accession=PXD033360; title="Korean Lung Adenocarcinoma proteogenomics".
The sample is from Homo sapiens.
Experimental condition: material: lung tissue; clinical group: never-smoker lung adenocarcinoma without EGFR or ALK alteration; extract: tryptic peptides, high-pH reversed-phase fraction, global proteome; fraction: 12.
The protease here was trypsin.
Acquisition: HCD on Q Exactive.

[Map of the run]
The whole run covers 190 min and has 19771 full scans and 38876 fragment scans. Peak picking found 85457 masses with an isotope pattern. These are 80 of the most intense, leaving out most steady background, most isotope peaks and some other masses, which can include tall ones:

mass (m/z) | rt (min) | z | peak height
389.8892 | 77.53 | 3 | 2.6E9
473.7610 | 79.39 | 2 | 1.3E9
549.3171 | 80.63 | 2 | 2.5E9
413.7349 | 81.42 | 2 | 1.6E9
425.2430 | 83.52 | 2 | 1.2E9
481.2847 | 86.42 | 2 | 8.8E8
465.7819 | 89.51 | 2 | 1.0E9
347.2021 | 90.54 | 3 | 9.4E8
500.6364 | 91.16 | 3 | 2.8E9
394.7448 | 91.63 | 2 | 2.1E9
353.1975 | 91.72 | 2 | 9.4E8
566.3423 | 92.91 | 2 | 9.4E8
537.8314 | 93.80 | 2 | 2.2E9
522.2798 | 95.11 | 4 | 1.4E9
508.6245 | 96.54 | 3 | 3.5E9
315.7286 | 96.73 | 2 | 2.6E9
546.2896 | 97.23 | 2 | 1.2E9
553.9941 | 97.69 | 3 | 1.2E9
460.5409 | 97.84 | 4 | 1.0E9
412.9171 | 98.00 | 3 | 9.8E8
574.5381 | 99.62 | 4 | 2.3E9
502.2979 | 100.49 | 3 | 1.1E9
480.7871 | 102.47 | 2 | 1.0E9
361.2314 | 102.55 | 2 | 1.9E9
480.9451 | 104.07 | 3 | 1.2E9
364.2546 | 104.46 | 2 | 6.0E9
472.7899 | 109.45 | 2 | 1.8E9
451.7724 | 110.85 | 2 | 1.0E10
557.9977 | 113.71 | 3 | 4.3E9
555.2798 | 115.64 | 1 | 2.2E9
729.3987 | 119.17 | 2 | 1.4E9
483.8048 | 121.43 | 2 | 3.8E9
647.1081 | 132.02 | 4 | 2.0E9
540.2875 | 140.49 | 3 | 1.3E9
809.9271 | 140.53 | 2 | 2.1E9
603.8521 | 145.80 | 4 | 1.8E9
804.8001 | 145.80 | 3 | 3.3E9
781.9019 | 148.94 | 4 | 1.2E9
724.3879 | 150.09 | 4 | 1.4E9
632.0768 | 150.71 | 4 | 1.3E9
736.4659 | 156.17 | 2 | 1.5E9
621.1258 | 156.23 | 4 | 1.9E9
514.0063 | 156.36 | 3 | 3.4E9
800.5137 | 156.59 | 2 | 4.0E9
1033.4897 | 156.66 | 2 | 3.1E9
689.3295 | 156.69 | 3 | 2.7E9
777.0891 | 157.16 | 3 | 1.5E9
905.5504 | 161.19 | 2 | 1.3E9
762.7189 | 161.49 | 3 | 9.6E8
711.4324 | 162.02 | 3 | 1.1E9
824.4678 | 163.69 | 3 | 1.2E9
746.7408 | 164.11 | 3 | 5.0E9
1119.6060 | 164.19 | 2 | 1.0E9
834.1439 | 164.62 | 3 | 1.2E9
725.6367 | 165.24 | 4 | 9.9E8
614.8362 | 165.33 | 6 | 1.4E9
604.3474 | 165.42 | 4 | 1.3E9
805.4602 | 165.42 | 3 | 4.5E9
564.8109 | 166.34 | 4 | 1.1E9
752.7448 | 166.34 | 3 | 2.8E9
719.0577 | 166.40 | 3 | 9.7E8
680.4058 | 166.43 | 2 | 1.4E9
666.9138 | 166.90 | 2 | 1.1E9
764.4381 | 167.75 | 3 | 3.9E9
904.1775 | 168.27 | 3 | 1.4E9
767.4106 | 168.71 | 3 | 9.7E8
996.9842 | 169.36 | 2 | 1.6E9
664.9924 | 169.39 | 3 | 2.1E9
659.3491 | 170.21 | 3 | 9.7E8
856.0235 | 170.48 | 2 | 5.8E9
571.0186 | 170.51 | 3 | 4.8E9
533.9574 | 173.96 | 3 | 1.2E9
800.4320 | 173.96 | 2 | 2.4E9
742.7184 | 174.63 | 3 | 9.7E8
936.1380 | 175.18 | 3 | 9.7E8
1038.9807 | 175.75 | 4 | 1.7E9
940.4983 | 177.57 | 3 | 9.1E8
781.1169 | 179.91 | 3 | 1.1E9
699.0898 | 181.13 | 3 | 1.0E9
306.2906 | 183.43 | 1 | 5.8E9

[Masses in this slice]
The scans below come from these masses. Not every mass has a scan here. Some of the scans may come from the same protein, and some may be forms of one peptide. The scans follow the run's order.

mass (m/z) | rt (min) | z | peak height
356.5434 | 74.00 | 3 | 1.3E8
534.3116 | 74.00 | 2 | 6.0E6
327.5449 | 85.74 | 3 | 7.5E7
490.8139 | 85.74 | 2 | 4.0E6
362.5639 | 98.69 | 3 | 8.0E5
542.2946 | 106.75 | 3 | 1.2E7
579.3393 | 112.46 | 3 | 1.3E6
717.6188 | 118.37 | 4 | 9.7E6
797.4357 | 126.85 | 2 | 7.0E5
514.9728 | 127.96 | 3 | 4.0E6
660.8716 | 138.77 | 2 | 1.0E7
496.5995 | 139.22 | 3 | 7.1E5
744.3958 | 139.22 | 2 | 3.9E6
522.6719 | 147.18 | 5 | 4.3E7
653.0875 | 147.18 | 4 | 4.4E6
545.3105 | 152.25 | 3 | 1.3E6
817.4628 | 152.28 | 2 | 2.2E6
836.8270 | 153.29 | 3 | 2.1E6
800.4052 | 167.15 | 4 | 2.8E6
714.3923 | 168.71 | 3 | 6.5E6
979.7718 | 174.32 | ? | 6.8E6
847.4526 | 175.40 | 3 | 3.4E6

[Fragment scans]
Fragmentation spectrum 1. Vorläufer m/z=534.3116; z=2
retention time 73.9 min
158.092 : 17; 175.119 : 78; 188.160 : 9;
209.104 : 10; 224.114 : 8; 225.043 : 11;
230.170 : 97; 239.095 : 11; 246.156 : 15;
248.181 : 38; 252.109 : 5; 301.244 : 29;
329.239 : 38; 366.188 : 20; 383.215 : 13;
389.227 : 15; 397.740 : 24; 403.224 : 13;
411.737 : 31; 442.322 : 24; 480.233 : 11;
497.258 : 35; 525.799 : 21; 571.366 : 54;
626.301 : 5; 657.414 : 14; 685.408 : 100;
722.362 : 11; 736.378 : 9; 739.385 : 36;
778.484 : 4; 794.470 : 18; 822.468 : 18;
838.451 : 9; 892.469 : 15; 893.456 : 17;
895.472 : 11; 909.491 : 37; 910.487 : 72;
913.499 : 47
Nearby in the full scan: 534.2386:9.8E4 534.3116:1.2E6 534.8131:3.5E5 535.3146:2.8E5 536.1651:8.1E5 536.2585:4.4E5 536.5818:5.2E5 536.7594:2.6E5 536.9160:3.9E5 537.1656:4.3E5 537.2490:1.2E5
Ion assignments: 175.119: y1 +R, 246.156: y2 +A, 383.215: y3 +H, 497.258: y4 +N, 626.301: y5 +E, 739.385: y6 +L, 329.239: b1 +(+229.16)-V, 442.322: b2 +L, 571.366: b3 +E, 685.408: b4 +N, 822.468: b5 +H, 411.737: b5(2+), 158.092: y1-17, 366.188: y3-17, 480.233: y4-17, 722.362: y6-17, 403.224: b5-17(2+), 301.244: a1, 657.414: a4, 794.470: a5, 525.799: parent-17(2+), 209.104: internal-HA, 224.114: internal-NH-28, 252.109: internal-NH, 230.170: intact tag
Likeliest peptide: (+229.16)-VLENHAR
Reliability: very high, 99%
Source protein: Protein transport protein Sec31A (SEC31A, O94979)

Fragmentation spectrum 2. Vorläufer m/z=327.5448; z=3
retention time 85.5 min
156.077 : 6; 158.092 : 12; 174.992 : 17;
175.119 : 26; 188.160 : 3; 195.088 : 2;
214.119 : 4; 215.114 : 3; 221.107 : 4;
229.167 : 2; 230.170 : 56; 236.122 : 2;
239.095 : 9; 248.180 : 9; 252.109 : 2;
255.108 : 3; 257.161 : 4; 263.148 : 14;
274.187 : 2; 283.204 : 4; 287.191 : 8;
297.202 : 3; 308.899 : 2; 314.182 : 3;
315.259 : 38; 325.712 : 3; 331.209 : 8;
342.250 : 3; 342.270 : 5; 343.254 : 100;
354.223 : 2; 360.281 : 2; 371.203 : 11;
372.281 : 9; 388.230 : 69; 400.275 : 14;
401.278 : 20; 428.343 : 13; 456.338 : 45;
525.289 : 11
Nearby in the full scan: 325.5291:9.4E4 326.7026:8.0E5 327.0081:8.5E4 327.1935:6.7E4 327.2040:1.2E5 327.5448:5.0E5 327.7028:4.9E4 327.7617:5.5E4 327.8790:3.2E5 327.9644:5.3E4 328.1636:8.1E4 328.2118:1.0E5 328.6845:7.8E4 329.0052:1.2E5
Ion assignments: 175.119: y1 +R, 274.187: y2 +V, 331.209: y3 +G, 388.230: y4 +G, 525.289: y5 +H, 263.148: y5(2+), 343.254: b1 +(+229.16)-L, 456.338: b2 +I, 297.202: b3(2+) +H, 325.712: b4(2+) +G, 354.223: b5(2+) +G, 158.092: y1-17, 257.161: y2-17, 314.182: y3-17, 371.203: y4-17, 315.259: a1, 428.343: a2, 195.088: internal-HG, 214.119: internal-GGV, 252.109: internal-HGG, 230.170: intact tag
Likeliest peptide: (+229.16)-LIHGGVR
Reliability: very high, 99%
Source protein: Glycerol-3-phosphate dehydrogenase, mitochondrial (GPD2, P43304)

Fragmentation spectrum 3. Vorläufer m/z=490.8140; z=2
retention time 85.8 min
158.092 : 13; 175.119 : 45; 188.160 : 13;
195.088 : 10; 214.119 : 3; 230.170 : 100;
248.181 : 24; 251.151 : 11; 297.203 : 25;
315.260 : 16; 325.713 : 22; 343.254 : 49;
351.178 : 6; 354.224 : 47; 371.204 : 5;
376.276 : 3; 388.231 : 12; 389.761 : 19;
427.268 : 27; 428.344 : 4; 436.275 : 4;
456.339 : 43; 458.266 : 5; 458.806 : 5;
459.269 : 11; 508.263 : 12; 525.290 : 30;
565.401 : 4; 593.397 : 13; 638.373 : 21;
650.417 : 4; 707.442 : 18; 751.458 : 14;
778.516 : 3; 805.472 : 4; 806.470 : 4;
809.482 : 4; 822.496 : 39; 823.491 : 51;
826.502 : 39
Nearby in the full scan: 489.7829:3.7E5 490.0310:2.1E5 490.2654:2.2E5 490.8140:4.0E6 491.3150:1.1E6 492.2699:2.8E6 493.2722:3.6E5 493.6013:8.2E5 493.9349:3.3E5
Same neutral mass as scan 2, at another charge and at about the same time. Recurring here: scan 2's b1, b2, b4(2+), b5(2+), y1, y4 and y5.
Ion assignments: 175.119: y1 +R, 388.231: y4 +GGV, 525.290: y5 +H, 638.373: y6 +I, 343.254: b1 +(+229.16)-L, 456.339: b2 +I, 593.397: b3 +H, 650.417: b4 +G, 325.713: b4(2+), 707.442: b5 +G, 354.224: b5(2+), 158.092: y1-17, 371.204: y4-17, 508.263: y5-17, 315.260: a1, 428.344: a2, 565.401: a3, 195.088: internal-HG, 214.119: internal-GGV, 251.151: internal-IH, 351.178: internal-HGGV, 230.170: intact tag
Likeliest peptide: (+229.16)-LIHGGVR
Reliability: very high, 99%
Source protein: Glycerol-3-phosphate dehydrogenase, mitochondrial (GPD2, P43304)

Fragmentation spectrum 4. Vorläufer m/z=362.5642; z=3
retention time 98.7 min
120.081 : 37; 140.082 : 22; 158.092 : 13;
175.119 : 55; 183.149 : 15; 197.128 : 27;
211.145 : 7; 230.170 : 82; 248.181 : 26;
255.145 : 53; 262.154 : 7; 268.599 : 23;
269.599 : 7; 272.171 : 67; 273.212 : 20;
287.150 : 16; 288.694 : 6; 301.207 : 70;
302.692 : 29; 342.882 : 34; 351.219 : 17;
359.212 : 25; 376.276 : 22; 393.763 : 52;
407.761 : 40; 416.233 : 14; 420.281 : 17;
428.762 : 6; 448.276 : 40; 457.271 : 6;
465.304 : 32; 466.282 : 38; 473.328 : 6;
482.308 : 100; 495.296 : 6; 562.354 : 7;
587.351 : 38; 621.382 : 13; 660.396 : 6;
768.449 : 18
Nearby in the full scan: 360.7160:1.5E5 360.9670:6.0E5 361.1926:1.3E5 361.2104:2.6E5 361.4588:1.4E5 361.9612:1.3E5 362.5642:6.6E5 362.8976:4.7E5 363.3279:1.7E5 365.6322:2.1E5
Ion assignments: 175.119: y1 +R, 272.171: y2 +P, 482.308: y4 +PL, 301.207: b1 +(+229.16)-A, 448.276: b2 +F, 302.692: b3(2+) +R, 351.219: b4(2+) +P, 407.761: b5(2+) +L, 158.092: y1-17, 255.145: y2-17, 621.382: y5-17, 768.449: y6-17, 587.351: b3-17, 273.212: a1, 420.281: a2, 183.149: internal-PL-28, 211.145: internal-PL, 120.081: Imm-F, 230.170: intact tag
Likeliest peptide: (+229.16)-AFRPLPR
Reliability: very high, 99%
Source protein: Glycodelin (PAEP, P09466)

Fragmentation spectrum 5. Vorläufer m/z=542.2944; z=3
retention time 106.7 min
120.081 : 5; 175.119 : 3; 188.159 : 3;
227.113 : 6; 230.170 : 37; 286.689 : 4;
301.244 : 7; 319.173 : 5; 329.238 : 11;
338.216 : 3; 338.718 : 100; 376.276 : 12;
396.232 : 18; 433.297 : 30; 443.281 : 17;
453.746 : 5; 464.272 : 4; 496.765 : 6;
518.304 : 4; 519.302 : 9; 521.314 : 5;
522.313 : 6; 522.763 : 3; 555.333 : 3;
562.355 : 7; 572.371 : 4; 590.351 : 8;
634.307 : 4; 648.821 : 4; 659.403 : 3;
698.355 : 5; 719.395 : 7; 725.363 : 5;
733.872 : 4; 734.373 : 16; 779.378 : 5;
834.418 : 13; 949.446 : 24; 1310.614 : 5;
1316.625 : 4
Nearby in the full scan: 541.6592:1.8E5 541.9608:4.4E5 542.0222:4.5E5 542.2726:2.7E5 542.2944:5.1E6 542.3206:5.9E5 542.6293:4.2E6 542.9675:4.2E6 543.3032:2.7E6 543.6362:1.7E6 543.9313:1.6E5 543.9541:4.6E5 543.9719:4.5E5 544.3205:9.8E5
Ion assignments: 376.276: y1 +K(+229.16), 433.297: y2 +G, 338.718: y4(2+) +SR, 396.232: y5(2+) +D, 453.746: y6(2+) +D, 648.821: y9(2+) +NFE, 329.238: b1 +(+229.16)-V, 443.281: b2 +N, 590.351: b3 +F, 719.395: b4 +E, 834.418: b5 +D, 949.446: b6 +D, 572.371: y3-17, 286.689: y3-17(2+), 659.403: y4-17, 301.244: a1, 562.355: a3, 120.081: Imm-F, 230.170: intact tag
Likeliest peptide: (+229.16)-VNFEDDSRGK(+229.16)
Reliability: very high, 99%
Source protein: Protein transport protein Sec31A (SEC31A, O94979)

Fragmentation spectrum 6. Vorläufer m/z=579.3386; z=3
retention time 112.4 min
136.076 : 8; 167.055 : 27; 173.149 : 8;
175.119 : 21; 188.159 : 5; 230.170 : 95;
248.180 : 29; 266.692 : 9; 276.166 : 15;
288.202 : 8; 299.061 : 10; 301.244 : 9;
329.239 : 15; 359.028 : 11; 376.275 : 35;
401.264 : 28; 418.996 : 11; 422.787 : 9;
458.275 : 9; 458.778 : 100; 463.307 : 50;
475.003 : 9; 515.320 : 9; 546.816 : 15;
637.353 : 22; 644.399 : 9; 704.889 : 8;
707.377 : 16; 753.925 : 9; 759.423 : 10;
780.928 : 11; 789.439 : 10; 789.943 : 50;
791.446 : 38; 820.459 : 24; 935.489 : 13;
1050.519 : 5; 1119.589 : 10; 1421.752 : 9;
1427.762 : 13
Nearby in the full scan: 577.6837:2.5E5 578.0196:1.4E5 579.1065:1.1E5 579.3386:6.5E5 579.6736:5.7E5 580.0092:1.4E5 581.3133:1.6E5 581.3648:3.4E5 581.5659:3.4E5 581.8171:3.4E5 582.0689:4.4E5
Ion assignments: 376.275: y1 +K(+229.16), 463.307: y2 +S, 707.377: y4 +ED, 820.459: y5 +L, 935.489: y6 +D, 1050.519: y7 +D, 329.239: b1 +(+229.16)-V, 401.264: b3(2+) +K(+229.16)D, 458.778: b4(2+) +D, 515.320: b5(2+) +L, 637.353: b7(2+) +ED, 301.244: a1, 230.170: intact tag
Likeliest peptide: (+229.16)-VK(+229.16)DDLEDSK(+229.16)
Reliability: very high, 99%
Source protein: A-kinase anchor protein 9 (AKAP9, Q99996)

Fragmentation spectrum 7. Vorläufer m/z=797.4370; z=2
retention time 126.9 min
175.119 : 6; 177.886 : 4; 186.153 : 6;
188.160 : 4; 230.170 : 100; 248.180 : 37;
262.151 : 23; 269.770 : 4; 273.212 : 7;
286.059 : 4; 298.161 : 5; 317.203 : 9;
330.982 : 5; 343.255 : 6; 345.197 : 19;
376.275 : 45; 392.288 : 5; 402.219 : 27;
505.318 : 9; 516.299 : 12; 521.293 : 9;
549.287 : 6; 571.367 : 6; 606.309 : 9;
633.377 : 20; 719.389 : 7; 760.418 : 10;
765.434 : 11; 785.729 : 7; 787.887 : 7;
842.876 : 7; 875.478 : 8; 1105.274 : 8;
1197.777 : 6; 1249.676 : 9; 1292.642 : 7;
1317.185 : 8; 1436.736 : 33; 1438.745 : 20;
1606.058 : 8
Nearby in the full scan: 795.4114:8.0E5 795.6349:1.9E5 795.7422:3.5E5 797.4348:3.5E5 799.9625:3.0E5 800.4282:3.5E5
Ion assignments: 376.275: y1 +K(+229.16), 505.318: y2 +E, 633.377: y4 +GA, 875.478: y6 +NQ, 1249.676: y10, 345.197: b1 +(+229.16)-D, 402.219: b2 +G, 549.287: b3 +F, 606.309: b4 +G, 719.389: b5 +L, 317.203: a1, 521.293: a3, 230.170: intact tag
Likeliest peptide: (+229.16)-DGFGLNQGAEK(+229.16)
Reliability: very high, 99%
Source protein: A-kinase anchor protein 9 (AKAP9, Q99996)

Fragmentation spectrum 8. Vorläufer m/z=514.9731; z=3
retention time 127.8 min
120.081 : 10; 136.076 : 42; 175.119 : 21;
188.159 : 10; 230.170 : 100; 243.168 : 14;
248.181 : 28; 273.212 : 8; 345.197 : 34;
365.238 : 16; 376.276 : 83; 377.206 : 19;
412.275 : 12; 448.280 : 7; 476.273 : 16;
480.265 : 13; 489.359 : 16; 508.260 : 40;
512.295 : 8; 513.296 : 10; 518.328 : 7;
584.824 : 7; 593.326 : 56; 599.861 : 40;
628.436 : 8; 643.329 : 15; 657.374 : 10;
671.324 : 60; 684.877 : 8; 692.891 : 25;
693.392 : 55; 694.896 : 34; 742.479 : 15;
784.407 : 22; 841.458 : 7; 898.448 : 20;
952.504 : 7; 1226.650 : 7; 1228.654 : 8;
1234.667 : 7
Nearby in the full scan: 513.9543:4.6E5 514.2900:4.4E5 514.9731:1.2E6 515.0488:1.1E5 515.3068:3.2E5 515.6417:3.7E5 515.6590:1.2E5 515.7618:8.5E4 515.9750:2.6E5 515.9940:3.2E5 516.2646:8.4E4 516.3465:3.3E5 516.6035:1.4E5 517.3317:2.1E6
Ion assignments: 376.276: y1 +K(+229.16), 518.328: y6(2+), 599.861: y7(2+) +Y, 345.197: b1 +(+229.16)-D, 508.260: b2 +Y, 671.324: b3 +Y, 784.407: b4 +I, 898.448: b5 +N, 628.436: y3-17, 742.479: y4-17, 480.265: a2, 643.329: a3, 136.076: Imm-Y, 230.170: intact tag
Likeliest peptide: (+229.16)-DYYINIRK(+229.16)
Reliability: very high, 99%
Source protein: ATP-dependent RNA helicase DHX15 (DHX15, O43143)

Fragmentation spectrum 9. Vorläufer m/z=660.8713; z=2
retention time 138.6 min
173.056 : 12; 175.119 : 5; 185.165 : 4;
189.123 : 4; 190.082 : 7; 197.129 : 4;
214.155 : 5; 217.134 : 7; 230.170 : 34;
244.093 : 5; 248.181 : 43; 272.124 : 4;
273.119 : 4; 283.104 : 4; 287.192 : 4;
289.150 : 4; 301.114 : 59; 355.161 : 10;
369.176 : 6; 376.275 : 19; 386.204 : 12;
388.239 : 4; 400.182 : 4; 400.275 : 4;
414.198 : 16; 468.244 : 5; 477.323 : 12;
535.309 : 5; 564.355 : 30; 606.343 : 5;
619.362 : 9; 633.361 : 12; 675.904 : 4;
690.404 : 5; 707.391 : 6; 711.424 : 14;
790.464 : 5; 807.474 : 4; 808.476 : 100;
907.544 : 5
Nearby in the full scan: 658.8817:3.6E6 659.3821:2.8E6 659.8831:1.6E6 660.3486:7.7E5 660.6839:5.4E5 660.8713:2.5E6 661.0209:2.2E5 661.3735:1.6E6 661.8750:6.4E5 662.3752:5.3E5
Ion assignments: 376.275: y1 +K(+229.16), 477.323: y2 +T, 564.355: y3 +S, 711.424: y4 +F, 808.476: y5 +P, 907.544: y6 +V, 173.056: b2 +GD, 301.114: b3 +Q, 414.198: b4 +L, 790.464: y5-18, 283.104: b3-18, 273.119: a3, 386.204: a4, 197.129: internal-VP, 244.093: internal-DQ, 230.170: intact tag
Likeliest peptide: GDQLVPFSTK(+229.16)
Reliability: very high, 99%
Source protein: Transmembrane protein 43 (TMEM43, Q9BTV4)

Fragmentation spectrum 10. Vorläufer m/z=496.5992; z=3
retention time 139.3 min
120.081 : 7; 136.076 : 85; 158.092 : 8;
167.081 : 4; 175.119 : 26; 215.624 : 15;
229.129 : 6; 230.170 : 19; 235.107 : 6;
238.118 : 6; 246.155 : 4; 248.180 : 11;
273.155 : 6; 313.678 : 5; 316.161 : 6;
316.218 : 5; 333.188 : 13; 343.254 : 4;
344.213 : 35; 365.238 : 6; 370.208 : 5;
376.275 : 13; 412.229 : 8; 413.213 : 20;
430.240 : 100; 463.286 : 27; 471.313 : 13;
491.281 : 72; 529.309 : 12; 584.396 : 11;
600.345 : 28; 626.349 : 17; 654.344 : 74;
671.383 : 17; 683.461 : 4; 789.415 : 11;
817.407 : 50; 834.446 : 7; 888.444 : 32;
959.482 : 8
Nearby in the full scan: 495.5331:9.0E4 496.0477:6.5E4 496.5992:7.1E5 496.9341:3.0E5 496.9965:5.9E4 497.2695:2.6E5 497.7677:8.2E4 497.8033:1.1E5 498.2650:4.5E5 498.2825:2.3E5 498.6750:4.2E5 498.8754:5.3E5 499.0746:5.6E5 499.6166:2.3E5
Ion assignments: 175.119: y1 +R, 246.155: y2 +A, 333.188: y3 +S, 430.240: y4 +P, 215.624: y4(2+), 529.309: y5 +V, 600.345: y6 +A, 671.383: y7 +A, 834.446: y8 +Y, 344.213: b1 +(+229.16)-N, 491.281: b2 +F, 654.344: b3 +Y, 817.407: b4 +Y, 888.444: b5 +A, 959.482: b6 +A, 158.092: y1-17, 229.129: y2-17, 316.161: y3-17, 412.229: y4-18, 413.213: y4-17, 316.218: a1, 463.286: a2, 626.349: a3, 789.415: a4, 235.107: internal-YA, 120.081: Imm-F, 136.076: Imm-Y, 230.170: intact tag
Likeliest peptide: (+229.16)-NFYYAAVPSAR
Reliability: very high, 99%
Source protein: Polypeptide N-acetylgalactosaminyltransferase 2 (GALNT2, Q10471)

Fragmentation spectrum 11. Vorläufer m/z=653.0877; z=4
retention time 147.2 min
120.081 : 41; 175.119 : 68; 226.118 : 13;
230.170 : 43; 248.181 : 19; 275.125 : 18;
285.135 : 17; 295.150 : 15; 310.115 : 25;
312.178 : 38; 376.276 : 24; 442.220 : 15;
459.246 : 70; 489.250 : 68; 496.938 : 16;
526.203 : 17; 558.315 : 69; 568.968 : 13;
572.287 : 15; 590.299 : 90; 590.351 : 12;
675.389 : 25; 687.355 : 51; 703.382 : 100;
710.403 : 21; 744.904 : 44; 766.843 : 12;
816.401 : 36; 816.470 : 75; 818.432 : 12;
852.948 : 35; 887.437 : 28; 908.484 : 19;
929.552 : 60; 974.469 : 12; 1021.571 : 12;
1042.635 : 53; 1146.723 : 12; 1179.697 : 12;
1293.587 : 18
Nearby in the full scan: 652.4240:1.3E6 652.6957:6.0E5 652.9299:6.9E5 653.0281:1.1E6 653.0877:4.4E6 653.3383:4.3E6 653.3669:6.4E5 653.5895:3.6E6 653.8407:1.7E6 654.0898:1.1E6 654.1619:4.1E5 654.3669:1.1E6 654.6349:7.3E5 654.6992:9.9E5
Ion assignments: 175.119: y1 +R, 312.178: y2 +H, 459.246: y3 +F, 558.315: y4 +V, 687.355: y5 +E, 816.401: y6 +E, 887.437: y7 +A, 974.469: y8 +S, 1293.587: y11 +GDF, 489.250: b3 +(+229.16)-SGD, 590.299: b4 +T, 703.382: b5 +L, 816.470: b6 +L, 929.552: b7 +L, 1042.635: b8 +L, 1179.697: b9 +H, 590.351: b9(2+), 744.904: b12(2+) +HGD, 496.938: b12(3+), 818.432: b13(2+) +F, 295.150: y2-17, 442.220: y3-17, 572.287: b4-18, 852.948: b14-18(2+), 675.389: a5, 275.125: internal-HH, 285.135: internal-FH, 310.115: internal-HGD, 120.081: Imm-F, 230.170: intact tag
Likeliest peptide: (+229.16)-SGDTLLLLHHGDFSAEEVFHR
Reliability: very high, 99%
Source protein: Transmembrane protein 43 (TMEM43, Q9BTV4)

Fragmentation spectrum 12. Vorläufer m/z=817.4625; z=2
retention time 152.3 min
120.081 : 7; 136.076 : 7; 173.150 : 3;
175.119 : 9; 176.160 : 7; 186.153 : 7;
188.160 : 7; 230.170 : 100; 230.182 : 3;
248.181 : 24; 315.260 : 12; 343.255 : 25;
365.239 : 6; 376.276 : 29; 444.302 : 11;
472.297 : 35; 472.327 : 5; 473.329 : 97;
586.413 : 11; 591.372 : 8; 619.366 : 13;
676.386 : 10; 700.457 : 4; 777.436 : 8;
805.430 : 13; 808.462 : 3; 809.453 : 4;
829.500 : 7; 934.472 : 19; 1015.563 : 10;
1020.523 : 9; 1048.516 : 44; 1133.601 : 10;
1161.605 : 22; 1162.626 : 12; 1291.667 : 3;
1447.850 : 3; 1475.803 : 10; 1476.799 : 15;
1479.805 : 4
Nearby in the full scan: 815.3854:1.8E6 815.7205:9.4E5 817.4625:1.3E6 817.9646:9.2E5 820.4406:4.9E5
Ion assignments: 376.276: y1 +K(+229.16), 473.329: y2 +P, 586.413: y3 +L, 700.457: y4 +N, 829.500: y5 +E, 1015.563: y7 +GE, 1162.626: y8 +F, 1291.667: y9 +E, 343.255: b1 +(+229.16)-L, 472.297: b2 +E, 619.366: b3 +F, 676.386: b4 +G, 805.430: b5 +E, 934.472: b6 +E, 1048.516: b7 +N, 1161.605: b8 +L, 315.260: a1, 444.302: a2, 591.372: a3, 777.436: a5, 1020.523: a7, 1133.601: a8, 808.462: parent-18(2+), 120.081: Imm-F, 230.170: intact tag
Likeliest peptide: (+229.16)-LEFGEENLPK(+229.16)
Reliability: very high, 99%
Source protein: A-kinase anchor protein 9 (AKAP9, Q99996)

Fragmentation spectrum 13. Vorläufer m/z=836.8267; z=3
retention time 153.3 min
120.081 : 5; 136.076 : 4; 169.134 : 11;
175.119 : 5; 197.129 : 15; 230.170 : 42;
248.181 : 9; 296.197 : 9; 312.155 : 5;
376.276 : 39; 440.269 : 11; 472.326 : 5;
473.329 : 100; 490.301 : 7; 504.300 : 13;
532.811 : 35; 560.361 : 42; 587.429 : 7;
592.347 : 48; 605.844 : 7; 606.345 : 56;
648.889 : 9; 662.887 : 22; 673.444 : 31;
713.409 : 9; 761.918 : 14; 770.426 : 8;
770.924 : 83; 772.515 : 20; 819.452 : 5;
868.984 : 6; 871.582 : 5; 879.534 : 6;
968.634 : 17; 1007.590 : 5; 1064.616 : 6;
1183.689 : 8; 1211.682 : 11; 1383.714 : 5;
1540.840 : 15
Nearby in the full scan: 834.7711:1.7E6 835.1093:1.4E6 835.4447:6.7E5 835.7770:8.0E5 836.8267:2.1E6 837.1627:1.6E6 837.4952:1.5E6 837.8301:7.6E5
Ion assignments: 376.276: y1 +K(+229.16), 473.329: y2 +P, 560.361: y3 +S, 673.444: y4 +L, 772.515: y5 +V, 871.582: y6 +V, 968.634: y7 +P, 587.429: b1 +(+229.16)-K(+229.16), 879.534: b3 +YE, 440.269: b3(2+), 1007.590: b4 +Q, 504.300: b4(2+), 1064.616: b5 +G, 532.811: b5(2+), 1211.682: b6 +F, 606.345: b6(2+), 662.887: b7(2+) +I, 713.409: b8(2+) +T, 1540.840: b9 +D, 770.924: b9(2+), 819.452: b10(2+) +P, 868.984: b11(2+) +V, 761.918: b9-18(2+), 1183.689: a6, 169.134: internal-PV-28, 197.129: internal-PV, 296.197: internal-PVV, 312.155: internal-DPV, 120.081: Imm-F, 136.076: Imm-Y, 230.170: intact tag
Likeliest peptide: (+229.16)-K(+229.16)YEQGFITDPVVLSPK(+229.16)
Reliability: very high, 99%
Source protein: Inosine-5'-monophosphate dehydrogenase 2 (IMPDH2, P12268)

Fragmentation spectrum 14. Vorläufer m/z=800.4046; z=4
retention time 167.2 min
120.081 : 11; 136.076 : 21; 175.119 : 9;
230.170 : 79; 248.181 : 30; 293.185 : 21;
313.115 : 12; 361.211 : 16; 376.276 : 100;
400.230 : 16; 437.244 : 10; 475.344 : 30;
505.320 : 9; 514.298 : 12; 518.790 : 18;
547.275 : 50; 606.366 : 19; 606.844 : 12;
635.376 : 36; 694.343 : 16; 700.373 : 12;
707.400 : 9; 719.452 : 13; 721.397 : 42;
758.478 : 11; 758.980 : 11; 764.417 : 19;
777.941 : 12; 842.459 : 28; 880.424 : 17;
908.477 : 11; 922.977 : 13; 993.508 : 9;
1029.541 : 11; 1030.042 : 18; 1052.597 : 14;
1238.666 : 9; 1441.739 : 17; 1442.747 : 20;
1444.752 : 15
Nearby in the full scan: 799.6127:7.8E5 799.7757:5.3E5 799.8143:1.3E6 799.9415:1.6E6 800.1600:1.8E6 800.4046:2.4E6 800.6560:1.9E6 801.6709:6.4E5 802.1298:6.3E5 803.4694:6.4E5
Ion assignments: 376.276: y1 +K(+229.16), 475.344: y2 +V, 635.376: y3 +C(+57.02), 764.417: y4 +E, 606.844: b8(2+), 721.397: b10(2+) +TQ, 777.941: b11(2+) +I, 842.459: b12(2+) +E, 230.170: intact tag
Likeliest peptide: (+229.16)-NELIRDLETQIEC(+57.02)LM(+15.99)SDQEC(+57.02)VK(+229.16) at M+1
Reliability: high, 90%
Source protein: A-kinase anchor protein 9 (AKAP9, Q99996)

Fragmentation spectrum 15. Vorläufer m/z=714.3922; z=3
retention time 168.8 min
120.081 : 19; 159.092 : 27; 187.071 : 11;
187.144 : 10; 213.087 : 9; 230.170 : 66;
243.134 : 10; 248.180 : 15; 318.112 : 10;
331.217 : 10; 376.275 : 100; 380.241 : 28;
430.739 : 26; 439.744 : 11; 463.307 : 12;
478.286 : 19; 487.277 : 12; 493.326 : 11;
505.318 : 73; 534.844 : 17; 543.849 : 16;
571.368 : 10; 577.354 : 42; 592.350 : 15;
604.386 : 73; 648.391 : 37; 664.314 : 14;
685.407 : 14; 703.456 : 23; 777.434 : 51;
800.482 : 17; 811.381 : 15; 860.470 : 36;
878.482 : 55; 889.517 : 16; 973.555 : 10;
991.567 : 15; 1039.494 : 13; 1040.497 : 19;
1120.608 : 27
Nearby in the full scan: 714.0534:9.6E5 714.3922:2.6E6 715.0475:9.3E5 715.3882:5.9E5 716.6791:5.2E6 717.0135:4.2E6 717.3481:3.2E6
Ion assignments: 376.275: y1 +K(+229.16), 505.318: y2 +E, 604.386: y3 +V, 703.456: y4 +V, 889.517: y6 +GE, 331.217: b1 +(+229.16)-T, 478.286: b2 +F, 577.354: b3 +V, 648.391: b4 +A, 777.434: b5 +E, 878.482: b6 +T, 991.567: b7 +L, 1120.608: b8 +E, 860.470: b6-18, 973.555: b7-18, 187.071: internal-GE, 243.134: internal-LE, 318.112: internal-EMG, 120.081: Imm-F, 230.170: intact tag
Likeliest peptide: (+229.16)-TFVAETLEMGEVVEK(+229.16) at M+1
Reliability: very high, 99%
Source protein: A-kinase anchor protein 9 (AKAP9, Q99996)

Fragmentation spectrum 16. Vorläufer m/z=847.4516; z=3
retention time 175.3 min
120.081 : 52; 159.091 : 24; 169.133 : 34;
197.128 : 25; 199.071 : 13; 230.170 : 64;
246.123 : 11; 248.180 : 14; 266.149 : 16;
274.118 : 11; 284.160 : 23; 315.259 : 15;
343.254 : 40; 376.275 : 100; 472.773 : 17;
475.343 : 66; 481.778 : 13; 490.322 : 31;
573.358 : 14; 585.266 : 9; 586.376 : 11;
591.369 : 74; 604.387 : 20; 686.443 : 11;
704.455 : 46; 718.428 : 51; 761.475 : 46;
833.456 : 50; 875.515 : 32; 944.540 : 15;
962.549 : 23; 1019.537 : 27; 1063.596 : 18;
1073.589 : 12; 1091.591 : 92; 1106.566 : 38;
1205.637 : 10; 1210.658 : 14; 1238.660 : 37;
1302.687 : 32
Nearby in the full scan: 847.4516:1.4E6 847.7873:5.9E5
Ion assignments: 376.275: y1 +K(+229.16), 475.343: y2 +V, 604.387: y3 +E, 718.428: y4 +N, 833.456: y5 +D, 1019.537: y6 +W, 1106.566: y7 +S, 1205.637: y8 +V, 1302.687: y9 +P, 343.254: b1 +(+229.16)-I, 490.322: b2 +F, 591.369: b3 +T, 704.455: b4 +L, 761.475: b5 +G, 875.515: b6 +N, 962.549: b7 +S, 1091.591: b8 +E, 1238.660: b9 +F, 586.376: y3-18, 573.358: b3-18, 686.443: b4-18, 944.540: b7-18, 1073.589: b8-18, 315.259: a1, 1063.596: a8, 1210.658: a9, 169.133: internal-PV-28, 197.128: internal-PV, 246.123: internal-SW-28, 266.149: internal-PVS-18, 274.118: internal-SW, 284.160: internal-PVS, 585.266: internal-PVSWD, 120.081: Imm-F, 159.091: Imm-W, 230.170: intact tag
Likeliest peptide: (+229.16)-IFTLGNSEFPVSWDNEVK(+229.16)
Reliability: very high, 99%
Source protein: Actin-histidine N-methyltransferase (SETD3, Q86TU7)

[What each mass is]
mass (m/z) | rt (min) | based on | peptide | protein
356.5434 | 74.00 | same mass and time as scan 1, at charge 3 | (+229.16)-VLENHAR | SEC31A
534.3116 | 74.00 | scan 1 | (+229.16)-VLENHAR | SEC31A
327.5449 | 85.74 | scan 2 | (+229.16)-LIHGGVR | GPD2
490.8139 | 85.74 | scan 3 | (+229.16)-LIHGGVR | GPD2
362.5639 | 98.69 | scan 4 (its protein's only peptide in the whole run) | (+229.16)-AFRPLPR | PAEP (rests on one peptide)
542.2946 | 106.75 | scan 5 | (+229.16)-VNFEDDSRGK(+229.16) | SEC31A
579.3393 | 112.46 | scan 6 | (+229.16)-VK(+229.16)DDLEDSK(+229.16) | AKAP9
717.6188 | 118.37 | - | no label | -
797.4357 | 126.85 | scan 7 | (+229.16)-DGFGLNQGAEK(+229.16) | AKAP9
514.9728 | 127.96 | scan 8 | (+229.16)-DYYINIRK(+229.16) | DHX15
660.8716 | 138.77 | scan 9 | GDQLVPFSTK(+229.16) | TMEM43
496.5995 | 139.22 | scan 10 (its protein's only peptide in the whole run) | (+229.16)-NFYYAAVPSAR | GALNT2 (rests on one peptide)
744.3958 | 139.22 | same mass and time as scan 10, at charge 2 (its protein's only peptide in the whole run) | (+229.16)-NFYYAAVPSAR | GALNT2 (rests on one peptide)
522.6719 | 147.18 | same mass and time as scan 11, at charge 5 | (+229.16)-SGDTLLLLHHGDFSAEEVFHR | TMEM43
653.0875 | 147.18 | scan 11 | (+229.16)-SGDTLLLLHHGDFSAEEVFHR | TMEM43
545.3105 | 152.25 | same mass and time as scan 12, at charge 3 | (+229.16)-LEFGEENLPK(+229.16) | AKAP9
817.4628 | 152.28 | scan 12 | (+229.16)-LEFGEENLPK(+229.16) | AKAP9
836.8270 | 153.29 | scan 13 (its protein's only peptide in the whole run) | (+229.16)-K(+229.16)YEQGFITDPVVLSPK(+229.16) | IMPDH2 (rests on one peptide)
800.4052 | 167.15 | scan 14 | (+229.16)-NELIRDLETQIEC(+57.02)LM(+15.99)SDQEC(+57.02)VK(+229.16) at M+1 | AKAP9
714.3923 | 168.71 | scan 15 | (+229.16)-TFVAETLEMGEVVEK(+229.16) at M+1 | AKAP9
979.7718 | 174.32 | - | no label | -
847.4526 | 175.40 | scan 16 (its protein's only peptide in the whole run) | (+229.16)-IFTLGNSEFPVSWDNEVK(+229.16) | SETD3 (rests on one peptide)

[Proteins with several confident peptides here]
- Scans 1 and 5: 2 peptides of Protein transport protein Sec31A (SEC31A, O94979). These scans cover residues 255-261 and 479-488 of its 1220 residues.
- Scans 6, 7, 12, 14 and 15: 5 peptides of A-kinase anchor protein 9 (AKAP9, Q99996). These scans cover residues 874-882, 922-936, 1290-1299, 2321-2342 and 3799-3809 of its 3907 residues.
- Scans 9 and 11: 2 peptides of Transmembrane protein 43 (TMEM43, Q9BTV4). These scans cover residues 269-299 of its 400 residues.